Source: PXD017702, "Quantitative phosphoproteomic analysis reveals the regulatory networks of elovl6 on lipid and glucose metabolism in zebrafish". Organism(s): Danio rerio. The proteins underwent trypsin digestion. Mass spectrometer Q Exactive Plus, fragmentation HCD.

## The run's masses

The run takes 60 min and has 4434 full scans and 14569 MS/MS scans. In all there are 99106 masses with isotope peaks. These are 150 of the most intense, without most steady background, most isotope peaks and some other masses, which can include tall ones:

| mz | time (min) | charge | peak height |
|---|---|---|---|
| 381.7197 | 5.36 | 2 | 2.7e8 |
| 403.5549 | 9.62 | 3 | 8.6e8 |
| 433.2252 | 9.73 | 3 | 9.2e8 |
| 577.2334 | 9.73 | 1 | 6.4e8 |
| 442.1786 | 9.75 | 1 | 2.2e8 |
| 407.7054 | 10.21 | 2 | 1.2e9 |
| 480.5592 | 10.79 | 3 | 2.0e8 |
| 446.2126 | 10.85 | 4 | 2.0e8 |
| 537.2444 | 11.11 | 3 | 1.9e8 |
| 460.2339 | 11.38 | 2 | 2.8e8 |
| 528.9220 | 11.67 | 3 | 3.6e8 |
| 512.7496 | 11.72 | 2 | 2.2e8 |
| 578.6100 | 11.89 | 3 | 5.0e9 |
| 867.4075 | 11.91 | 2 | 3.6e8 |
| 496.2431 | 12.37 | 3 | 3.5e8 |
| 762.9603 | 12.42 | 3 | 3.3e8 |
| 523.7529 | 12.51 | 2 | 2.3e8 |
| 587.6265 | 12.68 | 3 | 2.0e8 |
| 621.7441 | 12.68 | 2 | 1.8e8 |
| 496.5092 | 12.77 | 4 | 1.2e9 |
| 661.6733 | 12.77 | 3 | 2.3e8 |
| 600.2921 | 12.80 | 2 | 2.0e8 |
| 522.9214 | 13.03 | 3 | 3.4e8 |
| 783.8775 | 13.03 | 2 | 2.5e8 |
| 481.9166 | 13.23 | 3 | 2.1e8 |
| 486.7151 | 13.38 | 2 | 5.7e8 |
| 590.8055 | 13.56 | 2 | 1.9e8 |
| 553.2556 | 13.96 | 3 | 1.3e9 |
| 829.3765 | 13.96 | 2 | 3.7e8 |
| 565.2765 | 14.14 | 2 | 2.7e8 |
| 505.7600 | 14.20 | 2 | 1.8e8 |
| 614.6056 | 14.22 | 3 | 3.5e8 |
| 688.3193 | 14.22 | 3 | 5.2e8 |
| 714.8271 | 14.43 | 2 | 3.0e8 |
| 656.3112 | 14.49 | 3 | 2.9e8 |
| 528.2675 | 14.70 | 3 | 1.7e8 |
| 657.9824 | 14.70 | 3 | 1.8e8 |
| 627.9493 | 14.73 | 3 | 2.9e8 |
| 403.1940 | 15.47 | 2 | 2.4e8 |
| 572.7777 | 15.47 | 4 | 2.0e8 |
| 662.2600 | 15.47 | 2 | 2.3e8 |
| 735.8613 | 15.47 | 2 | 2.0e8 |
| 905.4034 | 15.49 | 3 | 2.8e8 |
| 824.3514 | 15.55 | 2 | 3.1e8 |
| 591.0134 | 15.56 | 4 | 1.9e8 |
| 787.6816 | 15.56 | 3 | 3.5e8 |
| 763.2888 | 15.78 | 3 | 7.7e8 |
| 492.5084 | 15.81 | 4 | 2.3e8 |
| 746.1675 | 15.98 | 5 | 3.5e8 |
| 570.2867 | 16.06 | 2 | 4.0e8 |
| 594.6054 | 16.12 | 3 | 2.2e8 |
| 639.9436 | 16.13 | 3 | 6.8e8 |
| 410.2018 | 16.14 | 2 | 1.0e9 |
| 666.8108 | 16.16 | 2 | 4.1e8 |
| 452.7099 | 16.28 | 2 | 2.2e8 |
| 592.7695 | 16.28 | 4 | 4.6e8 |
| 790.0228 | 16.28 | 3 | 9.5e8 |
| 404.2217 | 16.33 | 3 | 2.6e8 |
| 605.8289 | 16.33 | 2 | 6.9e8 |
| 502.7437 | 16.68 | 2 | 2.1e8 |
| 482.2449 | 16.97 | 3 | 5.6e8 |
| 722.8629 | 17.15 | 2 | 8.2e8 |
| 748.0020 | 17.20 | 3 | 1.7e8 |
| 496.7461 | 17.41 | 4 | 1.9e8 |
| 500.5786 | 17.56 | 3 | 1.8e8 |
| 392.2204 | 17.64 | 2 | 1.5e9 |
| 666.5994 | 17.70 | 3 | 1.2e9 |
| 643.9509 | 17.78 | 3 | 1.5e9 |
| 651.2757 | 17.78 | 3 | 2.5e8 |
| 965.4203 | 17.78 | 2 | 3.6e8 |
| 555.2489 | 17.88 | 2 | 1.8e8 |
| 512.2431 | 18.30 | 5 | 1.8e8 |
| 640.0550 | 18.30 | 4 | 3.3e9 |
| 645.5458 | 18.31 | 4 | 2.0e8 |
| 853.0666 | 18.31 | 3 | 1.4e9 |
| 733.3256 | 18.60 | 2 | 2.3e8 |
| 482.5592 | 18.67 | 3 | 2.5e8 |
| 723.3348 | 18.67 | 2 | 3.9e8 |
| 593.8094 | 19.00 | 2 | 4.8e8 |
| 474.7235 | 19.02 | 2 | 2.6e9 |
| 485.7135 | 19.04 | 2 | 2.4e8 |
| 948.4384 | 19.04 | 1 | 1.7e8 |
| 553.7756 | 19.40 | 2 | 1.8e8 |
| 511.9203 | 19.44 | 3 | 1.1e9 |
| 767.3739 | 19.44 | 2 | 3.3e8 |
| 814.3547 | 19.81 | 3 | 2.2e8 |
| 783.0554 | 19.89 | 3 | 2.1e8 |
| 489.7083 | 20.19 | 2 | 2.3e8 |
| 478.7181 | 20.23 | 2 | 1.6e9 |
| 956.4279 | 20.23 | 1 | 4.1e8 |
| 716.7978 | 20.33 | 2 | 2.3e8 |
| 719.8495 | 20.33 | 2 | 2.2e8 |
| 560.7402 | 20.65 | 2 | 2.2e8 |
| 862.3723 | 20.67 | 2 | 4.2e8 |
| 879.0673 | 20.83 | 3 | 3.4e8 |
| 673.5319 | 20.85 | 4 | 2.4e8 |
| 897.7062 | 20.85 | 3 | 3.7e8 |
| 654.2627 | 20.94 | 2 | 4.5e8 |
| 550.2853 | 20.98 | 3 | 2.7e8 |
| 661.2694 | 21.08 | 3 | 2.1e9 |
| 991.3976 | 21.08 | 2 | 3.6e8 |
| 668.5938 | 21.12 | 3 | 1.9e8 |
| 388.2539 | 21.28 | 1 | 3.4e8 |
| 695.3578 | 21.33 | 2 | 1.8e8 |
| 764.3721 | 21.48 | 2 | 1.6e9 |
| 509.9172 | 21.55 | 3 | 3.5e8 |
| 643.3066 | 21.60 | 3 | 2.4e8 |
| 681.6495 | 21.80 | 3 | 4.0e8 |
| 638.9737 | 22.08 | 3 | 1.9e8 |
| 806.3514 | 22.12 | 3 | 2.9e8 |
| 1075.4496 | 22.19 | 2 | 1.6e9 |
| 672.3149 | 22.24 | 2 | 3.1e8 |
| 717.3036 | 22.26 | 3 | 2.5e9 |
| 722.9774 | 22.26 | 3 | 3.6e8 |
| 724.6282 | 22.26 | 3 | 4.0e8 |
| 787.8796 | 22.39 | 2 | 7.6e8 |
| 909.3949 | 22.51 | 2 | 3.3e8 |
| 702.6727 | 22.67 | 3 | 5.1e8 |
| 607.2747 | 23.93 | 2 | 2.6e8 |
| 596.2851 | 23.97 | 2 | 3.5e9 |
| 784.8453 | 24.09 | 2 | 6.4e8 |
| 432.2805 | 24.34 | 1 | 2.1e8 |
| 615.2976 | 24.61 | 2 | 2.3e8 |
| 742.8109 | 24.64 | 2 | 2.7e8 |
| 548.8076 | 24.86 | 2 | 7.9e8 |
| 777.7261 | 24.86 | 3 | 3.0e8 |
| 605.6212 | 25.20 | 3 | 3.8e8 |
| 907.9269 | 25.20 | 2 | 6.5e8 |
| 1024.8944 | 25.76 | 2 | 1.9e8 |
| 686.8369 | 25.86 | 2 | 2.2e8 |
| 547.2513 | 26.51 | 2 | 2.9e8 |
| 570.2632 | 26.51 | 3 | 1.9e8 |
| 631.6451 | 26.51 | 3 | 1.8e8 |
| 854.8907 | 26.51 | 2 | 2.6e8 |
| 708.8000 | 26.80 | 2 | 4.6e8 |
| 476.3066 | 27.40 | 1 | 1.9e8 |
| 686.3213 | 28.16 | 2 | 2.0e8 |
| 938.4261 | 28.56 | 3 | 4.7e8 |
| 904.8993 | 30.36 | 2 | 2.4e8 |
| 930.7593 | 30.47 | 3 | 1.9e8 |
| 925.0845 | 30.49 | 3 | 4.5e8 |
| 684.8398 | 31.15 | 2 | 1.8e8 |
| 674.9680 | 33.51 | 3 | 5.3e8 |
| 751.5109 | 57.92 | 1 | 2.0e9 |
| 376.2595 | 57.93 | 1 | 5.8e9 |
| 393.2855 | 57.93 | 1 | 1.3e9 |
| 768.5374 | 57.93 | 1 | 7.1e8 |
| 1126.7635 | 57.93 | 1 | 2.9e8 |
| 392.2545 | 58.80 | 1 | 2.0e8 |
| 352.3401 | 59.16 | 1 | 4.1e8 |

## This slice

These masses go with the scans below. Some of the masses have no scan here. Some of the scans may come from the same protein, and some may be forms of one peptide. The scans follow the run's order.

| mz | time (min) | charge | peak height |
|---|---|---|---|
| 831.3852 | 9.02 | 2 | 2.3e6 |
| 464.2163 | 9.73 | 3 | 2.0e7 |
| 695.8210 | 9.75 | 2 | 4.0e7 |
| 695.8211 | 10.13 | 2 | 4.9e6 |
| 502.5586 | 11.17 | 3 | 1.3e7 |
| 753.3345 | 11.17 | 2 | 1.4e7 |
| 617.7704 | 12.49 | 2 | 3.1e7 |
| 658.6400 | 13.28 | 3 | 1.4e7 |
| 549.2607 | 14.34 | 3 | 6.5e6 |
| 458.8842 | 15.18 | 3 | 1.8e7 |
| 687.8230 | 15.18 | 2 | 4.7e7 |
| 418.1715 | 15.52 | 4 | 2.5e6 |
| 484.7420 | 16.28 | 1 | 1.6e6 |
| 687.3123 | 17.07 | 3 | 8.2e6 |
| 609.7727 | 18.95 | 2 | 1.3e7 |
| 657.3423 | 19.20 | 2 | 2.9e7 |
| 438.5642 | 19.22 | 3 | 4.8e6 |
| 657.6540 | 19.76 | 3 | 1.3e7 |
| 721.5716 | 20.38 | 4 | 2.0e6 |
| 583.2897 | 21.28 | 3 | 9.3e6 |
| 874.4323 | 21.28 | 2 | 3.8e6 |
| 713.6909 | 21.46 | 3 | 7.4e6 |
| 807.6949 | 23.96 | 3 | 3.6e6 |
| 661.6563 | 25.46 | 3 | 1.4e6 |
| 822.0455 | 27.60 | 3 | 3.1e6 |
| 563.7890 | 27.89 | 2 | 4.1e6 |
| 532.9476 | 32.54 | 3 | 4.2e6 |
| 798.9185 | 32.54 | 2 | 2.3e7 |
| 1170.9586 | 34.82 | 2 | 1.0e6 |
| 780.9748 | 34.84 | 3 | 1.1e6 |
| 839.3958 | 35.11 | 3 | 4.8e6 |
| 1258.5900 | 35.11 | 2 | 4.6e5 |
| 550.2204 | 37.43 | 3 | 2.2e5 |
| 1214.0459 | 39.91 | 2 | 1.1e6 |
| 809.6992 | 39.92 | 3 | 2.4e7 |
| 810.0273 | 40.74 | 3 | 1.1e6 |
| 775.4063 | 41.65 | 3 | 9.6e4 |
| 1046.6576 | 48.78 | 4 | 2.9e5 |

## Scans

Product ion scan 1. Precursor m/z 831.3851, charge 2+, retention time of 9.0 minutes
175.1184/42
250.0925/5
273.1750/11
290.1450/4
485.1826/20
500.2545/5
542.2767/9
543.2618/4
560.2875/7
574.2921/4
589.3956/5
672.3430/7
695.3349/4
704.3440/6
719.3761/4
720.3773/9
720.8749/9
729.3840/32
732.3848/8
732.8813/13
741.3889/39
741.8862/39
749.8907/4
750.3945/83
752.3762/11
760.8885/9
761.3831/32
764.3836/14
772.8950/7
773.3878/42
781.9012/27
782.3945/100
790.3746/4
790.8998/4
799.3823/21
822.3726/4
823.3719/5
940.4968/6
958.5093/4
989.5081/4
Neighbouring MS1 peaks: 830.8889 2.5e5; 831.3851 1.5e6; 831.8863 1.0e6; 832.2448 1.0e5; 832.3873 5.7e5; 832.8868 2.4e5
What each peak is: 175.1184 y1, 290.1450 y2, 560.2875 y4, 542.2767 y4-18, 543.2618 y4-17, 695.3349 b10-98(2+), 782.3945 p-98(2+), 799.3823 p-64(2+), 822.3726 p-18(2+)
Candidate: (tmt)-RVSSM(ox)T(ph)DNRDR
Probability correct: 40%
Next best: (tmt)-RVSS(ph)M(ox)TDNRDR (25%); (tmt)-RVS(ph)SM(ox)TDNRDR (25%)
The fragments leave the site open.
Protein: Eukaryotic translation initiation factor 4 gamma 1a (eif4g1a, A1L1W1)

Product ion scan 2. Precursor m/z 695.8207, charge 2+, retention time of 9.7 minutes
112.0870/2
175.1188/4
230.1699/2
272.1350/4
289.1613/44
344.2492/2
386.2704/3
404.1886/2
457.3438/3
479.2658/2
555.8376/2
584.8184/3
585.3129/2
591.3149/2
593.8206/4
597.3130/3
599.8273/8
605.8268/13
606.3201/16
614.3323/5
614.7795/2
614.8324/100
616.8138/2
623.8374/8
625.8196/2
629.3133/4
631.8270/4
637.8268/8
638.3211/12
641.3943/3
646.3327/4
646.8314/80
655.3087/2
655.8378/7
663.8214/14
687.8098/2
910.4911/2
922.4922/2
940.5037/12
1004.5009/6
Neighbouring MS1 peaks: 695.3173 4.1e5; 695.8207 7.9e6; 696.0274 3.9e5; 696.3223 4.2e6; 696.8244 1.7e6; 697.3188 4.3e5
What each peak is: 175.1188 y1, 289.1613 y2, 404.1886 y3, 386.2704 b1, 272.1350 y2-17, 641.3943 b4-98, 1004.5009 b7-98, 457.3438 a2, 646.8314 p-98(2+), 663.8214 p-64(2+), 112.0870 imm. R-17, 230.1699 whole tag
Candidate: (tmt)-RVS(ph)SM(ox)TDNR
Probability correct: 50%
Next best: (tmt)-RVSS(ph)M(ox)TDNR (40%); (tmt)-RVSSM(ox)T(ph)DNR (10%)
The fragments leave the site open.
Protein: Eukaryotic translation initiation factor 4 gamma 1a (eif4g1a, A1L1W1)

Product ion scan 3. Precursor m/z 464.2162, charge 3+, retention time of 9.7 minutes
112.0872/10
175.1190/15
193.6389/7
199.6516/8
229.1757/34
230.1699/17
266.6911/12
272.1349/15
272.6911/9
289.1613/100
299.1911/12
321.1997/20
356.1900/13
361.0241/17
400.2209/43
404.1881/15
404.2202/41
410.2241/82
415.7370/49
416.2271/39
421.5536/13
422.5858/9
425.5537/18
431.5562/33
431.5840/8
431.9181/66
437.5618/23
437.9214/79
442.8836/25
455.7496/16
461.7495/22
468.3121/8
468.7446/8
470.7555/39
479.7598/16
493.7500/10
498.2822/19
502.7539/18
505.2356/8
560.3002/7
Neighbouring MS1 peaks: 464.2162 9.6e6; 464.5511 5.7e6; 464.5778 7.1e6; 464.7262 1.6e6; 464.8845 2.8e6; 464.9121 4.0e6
What each peak is: 175.1190 y1, 289.1613 y2, 404.1881 y3, 505.2356 y4, 193.6389 b1(2+), 272.1349 y2-17, 468.3121 b2-17, 321.1997 b4-98(2+), 502.7539 b7-98(2+), 431.5562 p-98(3+), 442.8836 p-64(3+), 112.0872 imm. R-17, 230.1699 whole tag
Candidate: (tmt)-RVSS(ph)M(ox)TDNR
Probability correct: 60%
Next best: (tmt)-RVS(ph)SM(ox)TDNR (40%)
The fragments leave the site open.
Protein: Eukaryotic translation initiation factor 4 gamma 1a (eif4g1a, A1L1W1)

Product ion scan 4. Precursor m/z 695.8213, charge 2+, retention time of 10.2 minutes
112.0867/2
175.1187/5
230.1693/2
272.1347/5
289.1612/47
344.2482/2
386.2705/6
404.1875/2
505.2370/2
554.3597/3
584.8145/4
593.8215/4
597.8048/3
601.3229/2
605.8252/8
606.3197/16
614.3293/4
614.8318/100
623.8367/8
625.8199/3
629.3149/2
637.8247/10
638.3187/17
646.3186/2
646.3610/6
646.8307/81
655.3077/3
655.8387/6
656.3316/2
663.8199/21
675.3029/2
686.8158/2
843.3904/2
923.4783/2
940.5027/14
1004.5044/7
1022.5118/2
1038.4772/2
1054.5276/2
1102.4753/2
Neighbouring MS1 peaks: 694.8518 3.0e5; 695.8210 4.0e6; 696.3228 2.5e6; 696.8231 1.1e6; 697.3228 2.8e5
What each peak is: 175.1187 y1, 289.1612 y2, 404.1875 y3, 505.2370 y4, 386.2705 b1, 1102.4753 b7, 272.1347 y2-17, 675.3029 y6-64, 554.3597 b3-98, 1004.5044 b7-98, 1038.4772 b7-64, 646.8307 p-98(2+), 663.8199 p-64(2+), 686.8158 p-18(2+), 112.0867 imm. R-17, 230.1693 whole tag
Candidate: (tmt)-RVS(ph)SM(ox)TDNR
Probability correct: 75%
Next best: (tmt)-RVSS(ph)M(ox)TDNR (25%)
The fragments leave the site open.
Protein: Eukaryotic translation initiation factor 4 gamma 1a (eif4g1a, A1L1W1)

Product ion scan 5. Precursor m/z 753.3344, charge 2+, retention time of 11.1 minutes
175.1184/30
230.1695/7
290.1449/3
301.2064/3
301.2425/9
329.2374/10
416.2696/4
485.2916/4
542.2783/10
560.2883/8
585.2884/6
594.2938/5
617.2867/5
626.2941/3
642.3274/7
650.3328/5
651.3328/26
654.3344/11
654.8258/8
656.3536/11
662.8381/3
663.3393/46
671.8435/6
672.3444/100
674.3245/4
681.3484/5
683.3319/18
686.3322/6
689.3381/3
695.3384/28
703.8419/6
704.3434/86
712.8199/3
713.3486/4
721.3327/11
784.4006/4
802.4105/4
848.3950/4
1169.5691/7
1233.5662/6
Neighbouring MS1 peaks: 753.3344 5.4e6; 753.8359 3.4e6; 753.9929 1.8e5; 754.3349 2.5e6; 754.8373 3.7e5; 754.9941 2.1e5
What each peak is: 175.1184 y1, 290.1449 y2, 560.2883 y4, 329.2374 b1, 416.2696 b2, 650.3328 b4, 542.2783 y4-18, 485.2916 b3-18, 848.3950 b6-98, 1233.5662 b9-98, 617.2867 b9-98(2+), 301.2425 a1, 704.3434 p-98(2+), 721.3327 p-64(2+), 230.1695 whole tag
Candidate: (tmt)-VSSM(ox)T(ph)DNRDR
Probability correct: 80%
Next best: (tmt)-VSS(ph)M(ox)TDNRDR (20%)
The fragments leave the site open.
Protein: Eukaryotic translation initiation factor 4 gamma 1a (eif4g1a, A1L1W1)

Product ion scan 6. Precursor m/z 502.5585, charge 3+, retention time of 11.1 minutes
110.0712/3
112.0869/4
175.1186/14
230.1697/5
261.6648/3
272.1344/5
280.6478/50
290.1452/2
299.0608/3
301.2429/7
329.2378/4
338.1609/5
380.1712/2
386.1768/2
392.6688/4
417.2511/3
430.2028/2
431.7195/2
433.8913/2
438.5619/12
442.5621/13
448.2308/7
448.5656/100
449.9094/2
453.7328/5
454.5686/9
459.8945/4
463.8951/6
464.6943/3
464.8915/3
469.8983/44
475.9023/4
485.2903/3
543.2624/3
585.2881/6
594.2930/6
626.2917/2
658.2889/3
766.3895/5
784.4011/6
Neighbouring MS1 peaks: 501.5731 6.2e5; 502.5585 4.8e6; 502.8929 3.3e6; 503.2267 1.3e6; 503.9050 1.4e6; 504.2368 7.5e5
What each peak is: 175.1186 y1, 290.1452 y2, 280.6478 y4(2+), 338.1609 y5(2+), 329.2378 b1, 272.1344 y2-18, 543.2624 y4-17, 658.2889 y5-17, 380.1712 y6-17(2+), 485.2903 b3-98, 301.2429 a1, 469.8983 p-98(3+), 386.1768 internal-DNR, 112.0869 imm. R-17, 230.1697 whole tag
Candidate: (tmt)-VSS(ph)M(ox)TDNRDR
Probability correct: 45%
Next best: (tmt)-VS(ph)SM(ox)TDNRDR (40%); (tmt)-VSSM(ox)T(ph)DNRDR (15%)
The fragments leave the site open.
Protein: Eukaryotic translation initiation factor 4 gamma 1a (eif4g1a, A1L1W1)

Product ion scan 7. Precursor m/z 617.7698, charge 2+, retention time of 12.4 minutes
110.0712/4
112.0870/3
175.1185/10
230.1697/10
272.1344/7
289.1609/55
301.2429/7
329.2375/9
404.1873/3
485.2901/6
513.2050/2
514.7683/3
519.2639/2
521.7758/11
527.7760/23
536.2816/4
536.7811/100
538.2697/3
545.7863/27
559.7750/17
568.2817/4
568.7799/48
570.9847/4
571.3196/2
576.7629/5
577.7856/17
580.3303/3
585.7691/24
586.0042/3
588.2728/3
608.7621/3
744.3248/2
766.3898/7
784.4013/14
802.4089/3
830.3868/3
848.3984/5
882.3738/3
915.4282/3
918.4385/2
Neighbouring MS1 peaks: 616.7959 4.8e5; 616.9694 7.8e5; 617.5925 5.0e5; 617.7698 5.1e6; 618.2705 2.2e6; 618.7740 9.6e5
What each peak is: 175.1185 y1, 289.1609 y2, 404.1873 y3, 329.2375 b1, 272.1344 y2-17, 588.2728 y5-64, 485.2901 b3-98, 848.3984 b6-98, 301.2429 a1, 568.7799 p-98(2+), 585.7691 p-64(2+), 608.7621 p-18(2+), 112.0870 imm. R-17, 230.1697 whole tag
Candidate: (tmt)-VSS(ph)M(ox)TDNR
Probability correct: 50%
Next best: (tmt)-VS(ph)SM(ox)TDNR (45%); (tmt)-VSSM(ox)T(ph)DNR (5%)
The fragments leave the site open.
Protein: Eukaryotic translation initiation factor 4 gamma 1a (eif4g1a, A1L1W1)

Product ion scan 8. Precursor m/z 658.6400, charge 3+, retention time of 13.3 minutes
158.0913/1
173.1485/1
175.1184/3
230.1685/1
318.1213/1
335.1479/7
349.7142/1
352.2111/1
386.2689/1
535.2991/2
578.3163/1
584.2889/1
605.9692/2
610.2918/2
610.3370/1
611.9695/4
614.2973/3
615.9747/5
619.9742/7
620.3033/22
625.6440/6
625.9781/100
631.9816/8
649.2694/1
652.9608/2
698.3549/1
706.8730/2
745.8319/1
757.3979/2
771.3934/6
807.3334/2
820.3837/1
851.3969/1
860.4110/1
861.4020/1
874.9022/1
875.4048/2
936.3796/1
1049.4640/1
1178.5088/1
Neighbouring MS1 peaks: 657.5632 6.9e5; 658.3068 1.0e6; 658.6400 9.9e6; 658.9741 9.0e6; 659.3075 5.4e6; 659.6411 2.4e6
What each peak is: 175.1184 y1, 335.1479 y2, 649.2694 y5, 807.3334 y7, 936.3796 y8, 1049.4640 y9, 1178.5088 y10, 386.2689 b1, 584.2889 b7(2+), 820.3837 b12(2+), 158.0913 y1-17, 318.1213 y2-17, 745.8319 y13-98(2+), 349.7142 b4-98(2+), 535.2991 b7-98(2+), 706.8730 b11-98(2+), 771.3934 b12-98(2+), 625.9781 p-98(3+), 652.9608 p-17(3+), 230.1685 whole tag
Candidate: (tmt)-RS(ph)SRELESAGQEC(cam)R
Probability correct: 60%
Next best: (tmt)-RSS(ph)RELESAGQEC(cam)R (40%)
The fragments leave the site open.
Protein: Coiled-coil domain-containing protein 187 isoform X1 (ccdc187, A0A8M2B9D9)

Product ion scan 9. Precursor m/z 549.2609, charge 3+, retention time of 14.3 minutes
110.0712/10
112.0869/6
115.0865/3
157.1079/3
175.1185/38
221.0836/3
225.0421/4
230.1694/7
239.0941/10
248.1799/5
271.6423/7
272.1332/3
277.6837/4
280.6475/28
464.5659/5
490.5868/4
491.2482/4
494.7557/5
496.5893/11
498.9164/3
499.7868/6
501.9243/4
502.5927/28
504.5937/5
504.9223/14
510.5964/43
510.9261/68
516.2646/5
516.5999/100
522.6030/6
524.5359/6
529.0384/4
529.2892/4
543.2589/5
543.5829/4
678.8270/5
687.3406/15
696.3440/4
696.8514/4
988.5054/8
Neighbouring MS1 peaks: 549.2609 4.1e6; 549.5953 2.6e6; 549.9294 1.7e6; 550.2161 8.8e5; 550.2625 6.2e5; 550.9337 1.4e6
What each peak is: 175.1185 y1, 280.6475 y4(2+), 678.8270 b9(2+), 157.1079 y1-18, 272.1332 y2-18, 271.6423 y4-18(2+), 277.6837 b3-98(2+), 988.5054 b7-98, 494.7557 b7-98(2+), 687.3406 b10-98(2+), 516.5999 p-98(3+), 543.2589 p-18(3+), 543.5829 p-17(3+), 112.0869 imm. R-17, 230.1694 whole tag
Candidate: (tmt)-RVS(ph)SMTDNRDR
Probability correct: 75%
Next best: (tmt)-RVSS(ph)MTDNRDR (10%); (tmt)-RVSSMT(ph)DNRDR (5%)
The fragments leave the site open.
Protein: Eukaryotic translation initiation factor 4 gamma 1a (eif4g1a, A1L1W1)

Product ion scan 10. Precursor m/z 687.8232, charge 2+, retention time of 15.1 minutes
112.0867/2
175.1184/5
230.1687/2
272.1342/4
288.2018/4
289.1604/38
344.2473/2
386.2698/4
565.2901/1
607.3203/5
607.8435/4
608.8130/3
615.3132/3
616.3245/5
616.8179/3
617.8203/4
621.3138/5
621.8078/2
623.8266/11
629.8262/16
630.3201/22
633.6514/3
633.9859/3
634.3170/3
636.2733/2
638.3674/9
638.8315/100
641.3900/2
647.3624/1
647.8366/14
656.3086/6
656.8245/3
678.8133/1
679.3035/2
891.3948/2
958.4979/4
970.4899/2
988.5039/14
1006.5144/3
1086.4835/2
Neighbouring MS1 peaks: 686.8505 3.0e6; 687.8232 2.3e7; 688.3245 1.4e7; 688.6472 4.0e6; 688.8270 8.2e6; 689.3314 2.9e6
What each peak is: 175.1184 y1, 289.1604 y2, 636.2733 y5, 386.2698 b1, 1086.4835 b7, 272.1342 y2-17, 891.3948 y8-98, 641.3900 b4-98, 988.5039 b7-98, 638.8315 p-98(2+), 678.8133 p-18(2+), 679.3035 p-17(2+), 112.0867 imm. R-17, 230.1687 whole tag
Candidate: (tmt)-RVSS(ph)MTDNR
Probability correct: 55%
Next best: (tmt)-RVS(ph)SMTDNR (40%)
The fragments leave the site open.
Protein: Eukaryotic translation initiation factor 4 gamma 1a (eif4g1a, A1L1W1)

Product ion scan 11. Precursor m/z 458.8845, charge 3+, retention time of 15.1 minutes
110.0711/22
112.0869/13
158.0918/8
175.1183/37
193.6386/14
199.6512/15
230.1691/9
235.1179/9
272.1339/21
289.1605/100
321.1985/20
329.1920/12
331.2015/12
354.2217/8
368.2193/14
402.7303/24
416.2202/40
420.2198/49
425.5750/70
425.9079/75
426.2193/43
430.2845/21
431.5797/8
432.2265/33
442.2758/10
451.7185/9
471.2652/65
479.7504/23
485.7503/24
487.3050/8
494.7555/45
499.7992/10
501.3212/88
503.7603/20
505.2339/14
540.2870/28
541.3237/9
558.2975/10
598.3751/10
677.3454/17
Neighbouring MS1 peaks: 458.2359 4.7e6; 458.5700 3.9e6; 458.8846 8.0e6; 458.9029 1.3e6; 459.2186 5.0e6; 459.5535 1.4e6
What each peak is: 175.1183 y1, 289.1605 y2, 505.2339 y4, 193.6386 b1(2+), 158.0918 y1-17, 272.1339 y2-17, 321.1985 b4-98(2+), 494.7555 b7-98(2+), 426.2193 p-98(3+), 112.0869 imm. R-17, 230.1691 whole tag
Candidate: (tmt)-RVSS(ph)MTDNR
Probability correct: 65%
Next best: (tmt)-RVS(ph)SMTDNR (30%)
The fragments leave the site open.
Protein: Eukaryotic translation initiation factor 4 gamma 1a (eif4g1a, A1L1W1)

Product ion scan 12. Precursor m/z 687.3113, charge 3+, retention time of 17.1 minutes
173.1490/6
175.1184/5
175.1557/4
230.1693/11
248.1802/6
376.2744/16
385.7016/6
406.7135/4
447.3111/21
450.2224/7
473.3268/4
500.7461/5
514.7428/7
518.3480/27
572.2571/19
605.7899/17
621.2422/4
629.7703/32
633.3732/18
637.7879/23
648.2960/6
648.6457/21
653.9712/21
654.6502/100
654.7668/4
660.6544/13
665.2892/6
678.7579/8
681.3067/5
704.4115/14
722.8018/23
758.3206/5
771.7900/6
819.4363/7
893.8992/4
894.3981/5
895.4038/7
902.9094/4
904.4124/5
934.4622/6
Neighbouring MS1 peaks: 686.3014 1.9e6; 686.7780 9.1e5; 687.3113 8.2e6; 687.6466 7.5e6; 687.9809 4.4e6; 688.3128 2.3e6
What each peak is: 376.2744 y1, 447.3111 y2, 518.3480 y3, 633.3732 y4, 704.4115 y5, 819.4363 y6, 934.4622 y7, 621.2422 b8(2+), 678.7579 b9(2+), 771.7900 b11(2+), 385.7016 b5-98(2+), 450.2224 b6-98(2+), 514.7428 b7-98(2+), 572.2571 b8-98(2+), 629.7703 b9-98(2+), 665.2892 b10-98(2+), 722.8018 b11-98(2+), 758.3206 b12-98(2+), 654.6502 p-98(3+), 681.3067 p-18(3+), 230.1693 whole tag
Candidate: (tmt)-S(ph)RGEEEEDDADAAK(tmt)
Probability correct: 99%
Protein: Eukaryotic translation initiation factor 4 gamma 1a (eif4g1a, A1L1W1)

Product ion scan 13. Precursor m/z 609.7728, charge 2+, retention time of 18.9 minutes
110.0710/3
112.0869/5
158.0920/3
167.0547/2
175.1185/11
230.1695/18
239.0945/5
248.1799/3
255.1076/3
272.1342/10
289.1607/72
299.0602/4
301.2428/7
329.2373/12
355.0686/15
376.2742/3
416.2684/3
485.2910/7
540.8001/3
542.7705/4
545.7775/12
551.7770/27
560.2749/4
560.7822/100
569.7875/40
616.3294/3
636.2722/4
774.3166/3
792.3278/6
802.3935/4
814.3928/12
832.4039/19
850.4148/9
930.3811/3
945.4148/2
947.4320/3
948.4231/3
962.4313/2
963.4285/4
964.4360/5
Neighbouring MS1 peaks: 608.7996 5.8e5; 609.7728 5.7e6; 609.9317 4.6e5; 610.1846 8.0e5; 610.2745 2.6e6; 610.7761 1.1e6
What each peak is: 175.1185 y1, 289.1607 y2, 636.2722 y5, 329.2373 b1, 416.2684 b2, 930.3811 b6, 158.0920 y1-17, 272.1342 y2-17, 792.3278 y7-98, 485.2910 b3-98, 616.3294 b4-98, 832.4039 b6-98, 301.2428 a1, 560.7822 p-98(2+), 112.0869 imm. R-17, 230.1695 whole tag
Candidate: (tmt)-VSS(ph)MTDNR
Probability correct: 95%
Protein: Eukaryotic translation initiation factor 4 gamma 1a (eif4g1a, A1L1W1)

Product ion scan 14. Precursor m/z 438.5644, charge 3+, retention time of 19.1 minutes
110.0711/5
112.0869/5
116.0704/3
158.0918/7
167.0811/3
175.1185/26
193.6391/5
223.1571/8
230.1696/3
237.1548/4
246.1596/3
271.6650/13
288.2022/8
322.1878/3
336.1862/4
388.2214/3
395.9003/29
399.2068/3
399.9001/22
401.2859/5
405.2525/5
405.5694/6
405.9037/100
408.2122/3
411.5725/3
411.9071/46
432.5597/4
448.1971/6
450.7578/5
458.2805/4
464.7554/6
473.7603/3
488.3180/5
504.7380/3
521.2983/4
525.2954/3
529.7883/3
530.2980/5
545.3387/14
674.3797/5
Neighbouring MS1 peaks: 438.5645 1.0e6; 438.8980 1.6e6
What each peak is: 175.1185 y1, 288.2022 y2, 401.2859 y3, 488.3180 y4, 545.3387 y5, 674.3797 y6, 193.6391 b1(2+), 237.1548 b2(2+), 158.0918 y1-17, 271.6650 b3-98(2+), 336.1862 b4-98(2+), 408.2122 b6-98(2+), 448.1971 b6-18(2+), 464.7554 b7-98(2+), 504.7380 b7-18(2+), 521.2983 b8-98(2+), 405.9037 p-98(3+), 432.5597 p-18(3+), 112.0869 imm. R-17, 230.1696 whole tag
Candidate: (tmt)-RSS(ph)EGSLLR
Probability correct: 85%
Next best: (tmt)-RS(ph)SEGSLLR (10%)
The fragments leave the site open.
Protein: Exocyst complex component 3-like protein 2 isoform X1 (exoc3l2b, A0A8M9Q5H9)

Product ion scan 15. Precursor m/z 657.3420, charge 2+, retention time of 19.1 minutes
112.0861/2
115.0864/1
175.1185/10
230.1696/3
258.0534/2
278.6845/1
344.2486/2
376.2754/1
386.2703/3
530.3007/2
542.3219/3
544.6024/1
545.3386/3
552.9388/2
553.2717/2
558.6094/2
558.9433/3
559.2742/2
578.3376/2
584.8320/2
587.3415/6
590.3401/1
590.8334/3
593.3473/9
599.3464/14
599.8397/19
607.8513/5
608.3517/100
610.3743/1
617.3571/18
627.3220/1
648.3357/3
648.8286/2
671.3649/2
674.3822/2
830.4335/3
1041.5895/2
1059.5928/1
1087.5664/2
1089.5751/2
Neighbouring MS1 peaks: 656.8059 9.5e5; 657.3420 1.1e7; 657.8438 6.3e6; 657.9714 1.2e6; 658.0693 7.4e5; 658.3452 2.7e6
The same neutral mass as scan 14, in a different charge state and at about the same time. A modification may sit on another residue here, which would move the fragments between the two sites. Recurring here: that scan's y1, y5 and y6.
What each peak is: 175.1185 y1, 545.3386 y5, 674.3822 y6, 386.2703 b1, 553.2717 b2, 830.4335 y8-98, 542.3219 b3-98, 671.3649 b4-98, 1041.5895 b8-98, 608.3517 p-98(2+), 648.3357 p-18(2+), 648.8286 p-17(2+), 112.0861 imm. R-17, 230.1696 whole tag
Candidate: (tmt)-RS(ph)SEGSLLR
Probability correct: 75%
Next best: (tmt)-RSS(ph)EGSLLR (20%)
The fragments leave the site open.
Protein: Exocyst complex component 3-like protein 2 isoform X1 (exoc3l2b, A0A8M9Q5H9)

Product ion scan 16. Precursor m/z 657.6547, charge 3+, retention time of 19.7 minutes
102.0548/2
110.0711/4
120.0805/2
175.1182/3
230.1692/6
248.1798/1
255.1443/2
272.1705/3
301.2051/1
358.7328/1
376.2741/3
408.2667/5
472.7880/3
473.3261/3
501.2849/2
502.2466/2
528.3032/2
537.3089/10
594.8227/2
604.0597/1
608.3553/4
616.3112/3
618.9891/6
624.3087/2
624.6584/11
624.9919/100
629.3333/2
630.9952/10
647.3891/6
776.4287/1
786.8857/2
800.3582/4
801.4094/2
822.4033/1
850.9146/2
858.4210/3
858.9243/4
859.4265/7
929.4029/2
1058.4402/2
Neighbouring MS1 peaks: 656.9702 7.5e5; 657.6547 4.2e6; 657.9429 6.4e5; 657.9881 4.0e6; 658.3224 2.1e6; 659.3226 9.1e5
What each peak is: 175.1182 y1, 272.1705 y2, 358.7328 y4(2+), 408.2667 y5(2+), 472.7880 y6(2+), 537.3089 y7(2+), 594.8227 y8(2+), 800.3582 y11(2+), 301.2051 b1, 501.2849 b3, 616.3112 b4, 255.1443 y2-17, 528.3032 y7-18(2+), 629.3333 y9-98(2+), 786.8857 y12-98(2+), 929.4029 b7-98, 1058.4402 b8-98, 801.4094 b11-98(2+), 624.9919 p-98(3+), 102.0548 imm. E, 230.1692 whole tag
Candidate: (tmt)-AAEDS(ph)DEEVSK(tmt)PR
Probability correct: 99%
Protein: Structural maintenance of chromosomes protein (smc4, E7FGC2)

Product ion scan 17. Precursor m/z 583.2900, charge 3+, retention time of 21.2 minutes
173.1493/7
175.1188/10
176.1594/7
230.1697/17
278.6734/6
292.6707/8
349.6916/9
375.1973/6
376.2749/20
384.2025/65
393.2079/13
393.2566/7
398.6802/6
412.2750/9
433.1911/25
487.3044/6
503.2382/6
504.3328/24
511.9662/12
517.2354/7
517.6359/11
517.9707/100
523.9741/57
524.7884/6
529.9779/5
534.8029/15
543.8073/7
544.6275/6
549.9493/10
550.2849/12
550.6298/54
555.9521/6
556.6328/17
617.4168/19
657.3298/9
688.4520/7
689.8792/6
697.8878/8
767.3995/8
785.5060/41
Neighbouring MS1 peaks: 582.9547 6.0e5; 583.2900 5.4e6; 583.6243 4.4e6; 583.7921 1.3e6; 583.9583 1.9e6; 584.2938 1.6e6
What each peak is: 376.2749 y1, 504.3328 y2, 617.4168 y3, 688.4520 y4, 785.5060 y5, 393.2566 y5(2+), 398.6802 b4(2+), 487.3044 y2-17, 292.6707 b3-98(2+), 349.6916 b4-98(2+), 433.1911 b5-98(2+), 517.2354 b7-98(2+), 550.6298 p-98(3+), 230.1697 whole tag
Candidate: (tmt)-S(ph)RENS(ph)PALQK(tmt)
Probability correct: 99%
Protein: Sickle tail protein homolog isoform X1 (si:ch211-207d6.2, A0AB32TA06)

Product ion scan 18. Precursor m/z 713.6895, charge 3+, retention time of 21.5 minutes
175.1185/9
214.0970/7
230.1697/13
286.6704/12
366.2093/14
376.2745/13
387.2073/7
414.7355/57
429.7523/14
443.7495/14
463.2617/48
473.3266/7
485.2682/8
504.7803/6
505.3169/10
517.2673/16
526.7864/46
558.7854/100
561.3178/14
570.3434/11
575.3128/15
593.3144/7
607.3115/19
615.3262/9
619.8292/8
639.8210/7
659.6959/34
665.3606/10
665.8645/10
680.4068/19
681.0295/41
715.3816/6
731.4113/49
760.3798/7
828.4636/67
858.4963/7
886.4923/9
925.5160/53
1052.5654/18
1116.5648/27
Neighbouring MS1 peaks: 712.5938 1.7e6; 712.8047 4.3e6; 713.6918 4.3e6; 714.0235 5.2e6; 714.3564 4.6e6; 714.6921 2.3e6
What each peak is: 376.2745 y1, 505.3169 y2, 731.4113 y4, 366.2093 y4(2+), 828.4636 y5, 414.7355 y5(2+), 925.5160 y6, 463.2617 y6(2+), 286.6704 b3(2+), 387.2073 b5(2+), 886.4923 b6, 443.7495 b6(2+), 517.2673 b7(2+), 504.7803 y7-98(2+), 1116.5648 b8-98, 558.7854 b8-98(2+), 607.3115 b9-98(2+), 858.4963 a6, 681.0295 p-98(3+), 230.1697 whole tag
Candidate: (tmt)-RADSNLM(ox)T(ph)PPPEEK(tmt)
Probability correct: 99%
Protein: Zinc finger CCCH-type-containing 7Bb (zc3h7bb, E7F4T4)

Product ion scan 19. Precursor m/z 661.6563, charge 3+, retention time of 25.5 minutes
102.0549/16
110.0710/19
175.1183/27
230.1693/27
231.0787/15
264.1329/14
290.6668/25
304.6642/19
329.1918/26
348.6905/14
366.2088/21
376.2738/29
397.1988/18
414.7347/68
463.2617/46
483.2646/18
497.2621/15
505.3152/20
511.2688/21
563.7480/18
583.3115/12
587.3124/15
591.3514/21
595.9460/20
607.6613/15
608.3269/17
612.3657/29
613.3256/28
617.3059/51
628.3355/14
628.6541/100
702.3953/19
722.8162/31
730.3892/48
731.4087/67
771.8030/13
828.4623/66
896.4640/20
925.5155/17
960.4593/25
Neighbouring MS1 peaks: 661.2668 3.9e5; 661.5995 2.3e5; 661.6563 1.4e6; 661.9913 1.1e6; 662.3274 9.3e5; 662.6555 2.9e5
Relative to scan 18, the neutral mass is about 156.10 Da lighter. Shared peaks include scan 18's y1, y2, y4, y4(2+), y5, y5(2+), y6 and y6(2+). Shifted by that mass: scan 18's b6 to 730.3892 (b5 here).
What each peak is: 376.2738 y1, 505.3152 y2, 731.4087 y4, 366.2088 y4(2+), 828.4623 y5, 414.7347 y5(2+), 925.5155 y6, 463.2617 y6(2+), 617.3059 b4, 730.3892 b5, 960.4593 b7-98, 702.3953 a5, 102.0549 imm. E, 230.1693 whole tag
Candidate: (tmt)-ADSNLM(ox)T(ph)PPPEEK(tmt)
Probability correct: 99%
Protein: Zinc finger CCCH-type-containing 7Bb (zc3h7bb, E7F4T4)

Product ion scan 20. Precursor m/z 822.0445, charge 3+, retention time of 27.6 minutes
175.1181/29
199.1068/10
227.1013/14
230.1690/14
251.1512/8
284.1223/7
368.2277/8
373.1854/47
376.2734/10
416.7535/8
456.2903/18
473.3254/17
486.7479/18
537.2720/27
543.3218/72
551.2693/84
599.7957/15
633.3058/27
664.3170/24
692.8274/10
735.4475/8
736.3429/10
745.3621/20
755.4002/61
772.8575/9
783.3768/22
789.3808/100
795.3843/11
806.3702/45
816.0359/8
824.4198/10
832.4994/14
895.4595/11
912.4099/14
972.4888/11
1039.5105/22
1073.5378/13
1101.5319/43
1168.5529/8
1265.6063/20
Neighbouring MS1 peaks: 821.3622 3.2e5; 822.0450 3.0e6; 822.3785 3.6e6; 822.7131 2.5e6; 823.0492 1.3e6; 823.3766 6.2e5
What each peak is: 175.1181 y1, 456.2903 y4, 543.3218 y5, 755.4002 y7, 251.1512 b2(2+), 745.3621 b4, 373.1854 b4(2+), 972.4888 b7, 486.7479 b7(2+), 1101.5319 b8, 551.2693 b8(2+), 599.7957 b9(2+), 664.3170 b10(2+), 692.8274 b11(2+), 736.3429 b12(2+), 824.4198 y8-98, 895.4595 y9-98, 1039.5105 y11-98, 1168.5529 y12-98, 1265.6063 y13-98, 633.3058 y13-98(2+), 806.3702 b14-98(2+), 912.4099 b16-98(2+), 1073.5378 a8, 789.3808 p-98(3+), 816.0359 p-18(3+), 199.1068 internal-EP-28, 227.1013 internal-EP, 284.1223 internal-GEP, 230.1690 whole tag
Candidate: (tmt)-RDEDGLGEPEGSAS(ph)PDSPLAR
Probability correct: 99%
Protein: Axin-2 (axin2, P57095)

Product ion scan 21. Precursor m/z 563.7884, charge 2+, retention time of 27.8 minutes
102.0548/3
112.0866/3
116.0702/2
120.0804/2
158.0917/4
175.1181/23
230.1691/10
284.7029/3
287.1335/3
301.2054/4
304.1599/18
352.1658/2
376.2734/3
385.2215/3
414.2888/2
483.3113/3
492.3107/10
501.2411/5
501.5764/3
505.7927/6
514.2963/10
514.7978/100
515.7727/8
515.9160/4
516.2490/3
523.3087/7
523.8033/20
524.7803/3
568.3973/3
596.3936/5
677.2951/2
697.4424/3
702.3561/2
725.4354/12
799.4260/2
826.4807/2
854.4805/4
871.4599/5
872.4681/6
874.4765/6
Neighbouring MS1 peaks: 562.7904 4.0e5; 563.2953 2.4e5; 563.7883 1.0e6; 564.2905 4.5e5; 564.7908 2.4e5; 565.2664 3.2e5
What each peak is: 175.1181 y1, 304.1599 y2, 301.2054 b1, 414.2888 b2, 158.0917 y1-17, 287.1335 y2-17, 483.3113 b3-98, 596.3936 b4-98, 725.4354 b5-98, 854.4805 b6-98, 514.7978 p-98(2+), 102.0548 imm. E, 112.0866 imm. R-17, 230.1691 whole tag
Candidate: (tmt)-ALS(ph)LEER
Probability correct: 45%
Next best: (tmt)-ALS(ph)IEER (45%)
I/L variants: identical fragment masses.
Protein: Zinc finger protein 40 (hivep1, A0A8M9PBC6)

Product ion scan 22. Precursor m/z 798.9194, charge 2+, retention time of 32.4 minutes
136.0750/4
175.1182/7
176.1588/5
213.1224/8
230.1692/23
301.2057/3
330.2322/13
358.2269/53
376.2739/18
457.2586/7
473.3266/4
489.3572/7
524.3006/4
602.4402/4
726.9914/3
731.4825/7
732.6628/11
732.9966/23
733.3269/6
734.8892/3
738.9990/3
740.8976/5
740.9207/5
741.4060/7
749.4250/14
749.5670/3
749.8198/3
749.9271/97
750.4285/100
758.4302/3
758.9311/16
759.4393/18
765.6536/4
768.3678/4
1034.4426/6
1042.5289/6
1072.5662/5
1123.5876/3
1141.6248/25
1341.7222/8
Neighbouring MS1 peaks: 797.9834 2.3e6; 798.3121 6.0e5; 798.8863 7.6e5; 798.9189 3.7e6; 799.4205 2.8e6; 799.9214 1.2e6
What each peak is: 376.2739 y1, 489.3572 y2, 602.4402 y3, 731.4825 y4, 358.2269 b1, 1141.6248 y8-98, 524.3006 b3-98, 768.3678 b5-98, 1123.5876 b8-98, 330.2322 a1, 749.9271 p-98(2+), 230.1692 whole tag, 750.4285 p-98(2+) isotope
Candidate: (tmt)-QPS(ph)EDEIIK(tmt)
Probability correct: 99%
Protein: Astrocytic phosphoprotein PEA-15 (pea15, E7FEH9)

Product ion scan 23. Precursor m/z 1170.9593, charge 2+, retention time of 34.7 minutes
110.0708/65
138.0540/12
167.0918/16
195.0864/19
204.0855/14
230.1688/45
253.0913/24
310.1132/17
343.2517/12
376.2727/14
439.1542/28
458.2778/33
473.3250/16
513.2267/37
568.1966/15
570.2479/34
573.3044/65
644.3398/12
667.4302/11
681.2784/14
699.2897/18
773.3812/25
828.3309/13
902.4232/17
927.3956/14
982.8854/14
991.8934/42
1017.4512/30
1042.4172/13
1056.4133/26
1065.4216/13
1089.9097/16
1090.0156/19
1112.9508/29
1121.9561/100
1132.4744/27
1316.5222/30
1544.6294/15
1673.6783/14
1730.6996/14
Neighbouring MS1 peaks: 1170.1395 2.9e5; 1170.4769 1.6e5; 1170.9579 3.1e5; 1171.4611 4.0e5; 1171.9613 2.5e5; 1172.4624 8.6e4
What each peak is: 513.2267 y4, 570.2479 y5, 699.2897 y6, 828.3309 y7, 927.3956 y8, 1042.4172 y9, 343.2517 b1, 458.2778 b2, 573.3044 b3, 644.3398 b4, 773.3812 b5, 902.4232 b6, 1017.4512 b7, 1132.4744 b8, 681.2784 y6-18, 1316.5222 b10-98, 1544.6294 b12-98, 1673.6783 b13-98, 1730.6996 b14-98, 991.8934 b16-98(2+), 1056.4133 b17-98(2+), 1121.9561 p-98(2+), 167.0918 internal-GH-28, 195.0864 internal-GH, 253.0913 internal-HD, 310.1132 internal-GHD, 439.1542 internal-EGHD, 110.0708 imm. H, 230.1688 whole tag
Candidate: (tmt)-LDDAEEDDS(ph)DVEEGHDEL
Probability correct: 99%
Protein: Protein disulfide-isomerase (p4hb, A0A0R4IPV5)

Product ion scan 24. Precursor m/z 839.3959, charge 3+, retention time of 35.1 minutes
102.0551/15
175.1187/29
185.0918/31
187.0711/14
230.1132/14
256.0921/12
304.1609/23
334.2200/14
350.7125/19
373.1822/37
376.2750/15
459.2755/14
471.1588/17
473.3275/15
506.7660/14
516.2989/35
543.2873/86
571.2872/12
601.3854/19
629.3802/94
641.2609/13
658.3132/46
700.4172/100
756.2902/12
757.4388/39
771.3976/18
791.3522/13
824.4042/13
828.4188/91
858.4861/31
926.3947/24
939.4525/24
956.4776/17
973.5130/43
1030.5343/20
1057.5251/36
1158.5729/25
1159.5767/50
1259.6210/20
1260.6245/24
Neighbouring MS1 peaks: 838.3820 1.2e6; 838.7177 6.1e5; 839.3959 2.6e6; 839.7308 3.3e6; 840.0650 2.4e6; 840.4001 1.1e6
What each peak is: 175.1187 y1, 304.1609 y2, 471.1588 y3, 641.2609 y5, 756.2902 y6, 926.3947 y8, 459.2755 b3, 516.2989 b4, 629.3802 b5, 700.4172 b6, 757.4388 b7, 858.4861 b8, 973.5130 b9, 1030.5343 b10, 1159.5767 b11, 1260.6245 b12, 373.1822 y3-98, 543.2873 y5-98, 658.3132 y6-98, 771.3976 y7-98, 828.4188 y8-98, 956.4776 y9-98, 1057.5251 y10-98, 1158.5729 y11-98, 1259.6210 y12-98, 601.3854 a5, 187.0711 internal-GE, 230.1132 internal-TQ, 102.0551 imm. E
Candidate: (tmt)-GTAGLAGTDGETTTQGLDGLS(ph)ER
Probability correct: 99%
Protein: Fructose-bisphosphate aldolase B (aldob, Q8JH71)

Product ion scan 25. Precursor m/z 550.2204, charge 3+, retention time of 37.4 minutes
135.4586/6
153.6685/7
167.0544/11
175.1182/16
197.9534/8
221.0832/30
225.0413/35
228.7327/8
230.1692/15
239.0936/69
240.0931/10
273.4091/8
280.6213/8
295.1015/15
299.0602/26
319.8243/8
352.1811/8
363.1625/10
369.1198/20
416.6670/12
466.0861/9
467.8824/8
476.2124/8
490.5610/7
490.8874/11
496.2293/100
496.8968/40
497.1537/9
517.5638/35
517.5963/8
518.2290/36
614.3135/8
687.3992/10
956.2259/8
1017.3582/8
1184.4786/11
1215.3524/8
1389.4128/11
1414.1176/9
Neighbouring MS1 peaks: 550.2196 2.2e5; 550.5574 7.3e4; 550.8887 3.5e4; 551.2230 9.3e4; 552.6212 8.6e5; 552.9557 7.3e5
What each peak is: none made
Candidate: unknown

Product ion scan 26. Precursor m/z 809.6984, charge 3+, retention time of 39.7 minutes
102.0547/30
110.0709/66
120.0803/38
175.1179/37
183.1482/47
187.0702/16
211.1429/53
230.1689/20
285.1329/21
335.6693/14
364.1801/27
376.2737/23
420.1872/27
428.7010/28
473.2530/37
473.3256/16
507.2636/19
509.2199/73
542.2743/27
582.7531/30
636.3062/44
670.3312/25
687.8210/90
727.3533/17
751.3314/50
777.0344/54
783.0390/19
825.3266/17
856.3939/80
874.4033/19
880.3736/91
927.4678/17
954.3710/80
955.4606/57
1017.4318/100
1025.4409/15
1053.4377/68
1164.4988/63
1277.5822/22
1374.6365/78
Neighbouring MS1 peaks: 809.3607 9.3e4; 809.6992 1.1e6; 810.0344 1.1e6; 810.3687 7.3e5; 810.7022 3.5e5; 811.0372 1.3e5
What each peak is: 175.1179 y1, 507.2636 y4, 636.3062 y5, 751.3314 y6, 880.3736 y7, 1017.4318 y8, 509.2199 y8(2+), 1164.4988 y9, 582.7531 y9(2+), 1277.5822 y10, 1374.6365 y11, 687.8210 y11(2+), 473.2530 b2, 825.3266 b5, 954.3710 b6, 1053.4377 b7, 542.2743 b3-98, 670.3312 b4-98, 727.3533 b5-98, 856.3939 b6-98, 955.4606 b7-98, 1025.4409 a7, 777.0344 p-98(3+), 183.1482 internal-PL-28, 187.0702 internal-GE, 211.1429 internal-PL, 285.1329 internal-FH, 102.0547 imm. E, 110.0709 imm. H, 120.0803 imm. F, 230.1689 whole tag
Candidate: (tmt)-QDS(ph)QGEVPLFHEDENAFR
Probability correct: 99%
Protein: Golgi apparatus membrane protein TVP23 homolog (zgc:112148, Q561U5)

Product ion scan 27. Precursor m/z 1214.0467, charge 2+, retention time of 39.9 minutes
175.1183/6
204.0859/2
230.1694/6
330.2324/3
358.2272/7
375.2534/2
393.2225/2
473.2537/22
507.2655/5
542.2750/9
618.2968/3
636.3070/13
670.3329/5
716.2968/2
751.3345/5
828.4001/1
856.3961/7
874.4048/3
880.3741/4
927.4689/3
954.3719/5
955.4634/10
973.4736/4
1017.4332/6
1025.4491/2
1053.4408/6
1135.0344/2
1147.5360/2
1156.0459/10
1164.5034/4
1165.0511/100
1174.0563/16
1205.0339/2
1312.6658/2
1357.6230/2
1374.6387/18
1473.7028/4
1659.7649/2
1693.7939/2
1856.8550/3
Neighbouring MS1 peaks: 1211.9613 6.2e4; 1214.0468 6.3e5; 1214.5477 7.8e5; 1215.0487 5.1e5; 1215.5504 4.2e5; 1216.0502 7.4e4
The same neutral mass as scan 26, in a different charge state and at about the same time. The peaks in common include that scan's y1, y4, y5, y6, y7, y8, y9 and y11.
What each peak is: 175.1183 y1, 393.2225 y3, 507.2655 y4, 636.3070 y5, 751.3345 y6, 880.3741 y7, 1017.4332 y8, 1164.5034 y9, 1374.6387 y11, 1473.7028 y12, 1659.7649 y14, 358.2272 b1, 473.2537 b2, 954.3719 b6, 1053.4408 b7, 618.2968 y5-18, 1357.6230 y11-17, 1856.8550 y16-98, 542.2750 b3-98, 670.3329 b4-98, 856.3961 b6-98, 955.4634 b7-98, 1312.6658 b10-98, 1693.7939 b13-98, 330.2324 a1, 1025.4491 a7, 1165.0511 p-98(2+), 1205.0339 p-18(2+), 230.1694 whole tag
Candidate: (tmt)-QDS(ph)QGEVPLFHEDENAFR
Probability correct: 99%
Protein: Golgi apparatus membrane protein TVP23 homolog (zgc:112148, Q561U5)

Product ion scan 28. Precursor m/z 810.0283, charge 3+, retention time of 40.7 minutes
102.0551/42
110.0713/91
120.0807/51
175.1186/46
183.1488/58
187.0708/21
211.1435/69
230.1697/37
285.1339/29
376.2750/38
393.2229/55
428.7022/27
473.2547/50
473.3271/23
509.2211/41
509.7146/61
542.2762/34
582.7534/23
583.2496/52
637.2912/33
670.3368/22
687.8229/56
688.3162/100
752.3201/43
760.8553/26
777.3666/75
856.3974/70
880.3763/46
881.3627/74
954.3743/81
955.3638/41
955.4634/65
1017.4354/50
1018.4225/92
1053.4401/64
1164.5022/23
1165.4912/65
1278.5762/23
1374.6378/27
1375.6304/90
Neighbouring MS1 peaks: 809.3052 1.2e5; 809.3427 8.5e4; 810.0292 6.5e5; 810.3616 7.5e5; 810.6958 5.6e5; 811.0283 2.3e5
Relative to scan 27, this peptide measures about 0.98 Da heavier. Recurring here: that scan's b2, b6, b7, y1 and y3. Moved by the same mass: that scan's y5 to 637.2912, y6 to 752.3201, y7 to 881.3627, y8 to 1018.4225, y9 to 1165.4912.
What each peak is: 175.1186 y1, 393.2229 y3, 637.2912 y5, 752.3201 y6, 881.3627 y7, 1018.4225 y8, 509.7146 y8(2+), 1165.4912 y9, 583.2496 y9(2+), 1278.5762 y10, 1375.6304 y11, 688.3162 y11(2+), 473.2547 b2, 954.3743 b6, 1053.4401 b7, 542.2762 b3-98, 670.3368 b4-98, 856.3974 b6-98, 955.4634 b7-98, 777.3666 p-98(3+), 183.1488 internal-PL-28, 187.0708 internal-GE, 211.1435 internal-PL, 285.1339 internal-FH, 102.0551 imm. E, 110.0713 imm. H, 120.0807 imm. F, 230.1697 whole tag
Candidate: (tmt)-QDS(ph)QGEVPLFHEDEN(deam)AFR
Probability correct: 90%
Protein: Golgi apparatus membrane protein TVP23 homolog (zgc:112148, Q561U5)

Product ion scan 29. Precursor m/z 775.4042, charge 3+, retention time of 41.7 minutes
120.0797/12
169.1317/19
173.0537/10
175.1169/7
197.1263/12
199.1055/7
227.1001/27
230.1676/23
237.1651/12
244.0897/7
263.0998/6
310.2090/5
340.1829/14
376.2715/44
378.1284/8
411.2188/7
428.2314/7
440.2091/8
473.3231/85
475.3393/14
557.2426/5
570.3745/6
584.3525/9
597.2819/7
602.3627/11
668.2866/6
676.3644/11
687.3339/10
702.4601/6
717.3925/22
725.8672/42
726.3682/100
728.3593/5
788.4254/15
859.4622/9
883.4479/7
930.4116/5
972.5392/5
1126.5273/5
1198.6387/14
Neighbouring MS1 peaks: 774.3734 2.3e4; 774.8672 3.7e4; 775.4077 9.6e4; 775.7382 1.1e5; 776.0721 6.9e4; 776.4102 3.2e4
What each peak is: 376.2715 y1, 473.3231 y2, 237.1651 y2(2+), 602.3627 y3, 717.3925 y4, 788.4254 y5, 859.4622 y6, 972.5392 y7, 1198.6387 y9, 173.0537 b2, 244.0897 b3, 440.2091 b5, 930.4116 b9, 1126.5273 b11, 584.3525 y3-18, 169.1317 internal-PV-28, 197.1263 internal-PV, 199.1055 internal-PE-28, 227.1001 internal-PE, 310.2090 internal-PVI, 340.1829 internal-PEL, 378.1284 internal-TEM(ox), 411.2188 internal-PELA, 597.2819 internal-PELAAD, 687.3339 internal-PVITEM(ox), 230.1676 whole tag
Candidate: DGAPVITEM(ox)PVPELAADEPK(tmt)
Probability correct: 99%
Protein: Eukaryotic translation initiation factor 4 gamma 1a (eif4g1a, A1L1W1)

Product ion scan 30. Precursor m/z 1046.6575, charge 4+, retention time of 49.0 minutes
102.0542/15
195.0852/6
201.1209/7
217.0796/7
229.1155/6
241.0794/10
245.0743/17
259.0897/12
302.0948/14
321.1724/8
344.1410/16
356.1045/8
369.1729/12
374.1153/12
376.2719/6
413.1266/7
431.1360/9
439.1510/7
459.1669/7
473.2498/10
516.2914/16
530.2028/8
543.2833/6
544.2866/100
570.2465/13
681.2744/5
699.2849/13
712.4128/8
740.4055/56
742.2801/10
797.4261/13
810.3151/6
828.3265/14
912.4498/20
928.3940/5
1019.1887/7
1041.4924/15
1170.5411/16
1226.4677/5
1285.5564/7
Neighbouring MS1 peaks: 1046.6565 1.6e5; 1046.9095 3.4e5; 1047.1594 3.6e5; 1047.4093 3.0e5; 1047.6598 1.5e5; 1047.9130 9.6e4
Against scan 23, this peptide measures about 1842.70 Da heavier. Shared peaks include scan 23's y5, y6 and y7.
What each peak is: 570.2465 y5, 699.2849 y6, 828.3265 y7, 473.2498 b3, 544.2866 b4, 740.4055 b6, 797.4261 b7, 912.4498 b8, 1041.4924 b9, 1170.5411 b10, 1285.5564 b11, 681.2744 y6-18, 810.3151 y7-18, 1226.4677 y11-98, 516.2914 a4, 712.4128 a6, 195.0852 internal-GH, 201.1209 internal-DL-28, 217.0796 internal-DE-28, 229.1155 internal-DL, 241.0794 internal-EE-18, 245.0743 internal-DE, 259.0897 internal-EE, 302.0948 internal-GDE, 344.1410 internal-DDL, 356.1045 internal-DEE-18, 369.1729 internal-PVGD, 374.1153 internal-DEE, 431.1360 internal-GDEE, 439.1510 internal-EGHD, 459.1669 internal-DDLD, 102.0542 imm. E
Candidate: (tmt)-EGGAPVGDEEDEEADDLDLDDAEEDDS(ph)DVEEGHDEL
Probability correct: 90%
Protein: Protein disulfide-isomerase (p4hb, A0A0R4IPV5)

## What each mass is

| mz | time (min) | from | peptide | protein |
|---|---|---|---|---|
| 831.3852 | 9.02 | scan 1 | (tmt)-RVSSM(ox)T(ph)DNRDR (site uncertain) | eif4g1a |
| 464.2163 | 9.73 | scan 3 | (tmt)-RVSS(ph)M(ox)TDNR (site uncertain) | eif4g1a |
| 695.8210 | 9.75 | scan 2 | (tmt)-RVS(ph)SM(ox)TDNR (site uncertain) | eif4g1a |
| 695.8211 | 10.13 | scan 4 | (tmt)-RVS(ph)SM(ox)TDNR (site uncertain) | eif4g1a |
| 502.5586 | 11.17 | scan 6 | (tmt)-VSS(ph)M(ox)TDNRDR (site uncertain) | eif4g1a |
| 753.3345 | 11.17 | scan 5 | (tmt)-VSSM(ox)T(ph)DNRDR (site uncertain) | eif4g1a |
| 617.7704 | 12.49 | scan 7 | (tmt)-VSS(ph)M(ox)TDNR (site uncertain) | eif4g1a |
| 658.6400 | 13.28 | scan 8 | (tmt)-RS(ph)SRELESAGQEC(cam)R (site uncertain) | ccdc187 |
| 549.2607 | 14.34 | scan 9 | (tmt)-RVS(ph)SMTDNRDR (site uncertain) | eif4g1a |
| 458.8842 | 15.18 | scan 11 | (tmt)-RVSS(ph)MTDNR (site uncertain) | eif4g1a |
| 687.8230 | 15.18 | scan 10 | (tmt)-RVSS(ph)MTDNR (site uncertain) | eif4g1a |
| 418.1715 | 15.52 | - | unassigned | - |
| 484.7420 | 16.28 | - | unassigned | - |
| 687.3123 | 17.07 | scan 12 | (tmt)-S(ph)RGEEEEDDADAAK(tmt) | eif4g1a |
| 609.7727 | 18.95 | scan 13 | (tmt)-VSS(ph)MTDNR | eif4g1a |
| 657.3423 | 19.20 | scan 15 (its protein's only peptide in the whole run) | (tmt)-RS(ph)SEGSLLR (site uncertain) | exoc3l2b (rests on one peptide) |
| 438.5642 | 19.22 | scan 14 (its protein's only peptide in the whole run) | (tmt)-RSS(ph)EGSLLR (site uncertain) | exoc3l2b (rests on one peptide) |
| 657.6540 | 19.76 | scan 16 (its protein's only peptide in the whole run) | (tmt)-AAEDS(ph)DEEVSK(tmt)PR | smc4 (rests on one peptide) |
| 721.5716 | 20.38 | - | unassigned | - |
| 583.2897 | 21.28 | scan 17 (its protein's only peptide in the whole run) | (tmt)-S(ph)RENS(ph)PALQK(tmt) | si:ch211-207d6.2 (rests on one peptide) |
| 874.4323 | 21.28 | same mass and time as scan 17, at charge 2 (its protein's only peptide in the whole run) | (tmt)-S(ph)RENS(ph)PALQK(tmt) | si:ch211-207d6.2 (rests on one peptide) |
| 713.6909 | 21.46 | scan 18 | (tmt)-RADSNLM(ox)T(ph)PPPEEK(tmt) | zc3h7bb |
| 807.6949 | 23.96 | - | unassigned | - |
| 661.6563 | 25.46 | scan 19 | (tmt)-ADSNLM(ox)T(ph)PPPEEK(tmt) | zc3h7bb |
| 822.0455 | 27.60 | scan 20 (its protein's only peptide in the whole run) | (tmt)-RDEDGLGEPEGSAS(ph)PDSPLAR | axin2 (rests on one peptide) |
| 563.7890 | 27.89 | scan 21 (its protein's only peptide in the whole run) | (tmt)-ALS(ph)LEER (I or L uncertain) | hivep1 (rests on one peptide) |
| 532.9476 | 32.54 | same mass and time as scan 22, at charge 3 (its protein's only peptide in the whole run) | (tmt)-QPS(ph)EDEIIK(tmt) | pea15 (rests on one peptide) |
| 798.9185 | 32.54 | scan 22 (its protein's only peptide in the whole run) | (tmt)-QPS(ph)EDEIIK(tmt) | pea15 (rests on one peptide) |
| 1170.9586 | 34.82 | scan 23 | (tmt)-LDDAEEDDS(ph)DVEEGHDEL | p4hb |
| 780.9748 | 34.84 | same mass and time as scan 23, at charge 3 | (tmt)-LDDAEEDDS(ph)DVEEGHDEL | p4hb |
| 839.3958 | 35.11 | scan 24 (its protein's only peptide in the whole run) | (tmt)-GTAGLAGTDGETTTQGLDGLS(ph)ER | aldob (rests on one peptide) |
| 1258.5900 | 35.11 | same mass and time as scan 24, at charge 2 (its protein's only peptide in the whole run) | (tmt)-GTAGLAGTDGETTTQGLDGLS(ph)ER | aldob (rests on one peptide) |
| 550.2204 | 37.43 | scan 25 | unassigned | - |
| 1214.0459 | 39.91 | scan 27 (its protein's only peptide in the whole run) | (tmt)-QDS(ph)QGEVPLFHEDENAFR | Golgi apparatus membrane protein TVP23 homolog (Q561U5) (rests on one peptide) |
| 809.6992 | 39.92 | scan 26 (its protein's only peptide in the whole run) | (tmt)-QDS(ph)QGEVPLFHEDENAFR | Golgi apparatus membrane protein TVP23 homolog (Q561U5) (rests on one peptide) |
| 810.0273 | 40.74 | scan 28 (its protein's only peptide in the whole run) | (tmt)-QDS(ph)QGEVPLFHEDEN(deam)AFR | Golgi apparatus membrane protein TVP23 homolog (Q561U5) (rests on one peptide) |
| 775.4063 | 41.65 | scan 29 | DGAPVITEM(ox)PVPELAADEPK(tmt) | eif4g1a |
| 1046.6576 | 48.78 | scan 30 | (tmt)-EGGAPVGDEEDEEADDLDLDDAEEDDS(ph)DVEEGHDEL | p4hb |

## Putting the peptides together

- Scans 1, 2, 3, 4, 5, 6, 7, 9, 10, 11, 12, 13 and 29: 6 peptides of Eukaryotic translation initiation factor 4 gamma 1a (eif4g1a, A1L1W1). These scans cover residues 398-417, 711-724 and 1183-1193 of its 1585 residues.
- Scans 18 and 19: 2 peptides of Zinc finger CCCH-type-containing 7Bb (zc3h7bb, E7F4T4). These scans cover residues 867-880 of its 904 residues.
- Scans 23 and 30: 2 peptides of Protein disulfide-isomerase (p4hb, A0A0R4IPV5). These scans cover residues 474-509 of its 509 residues.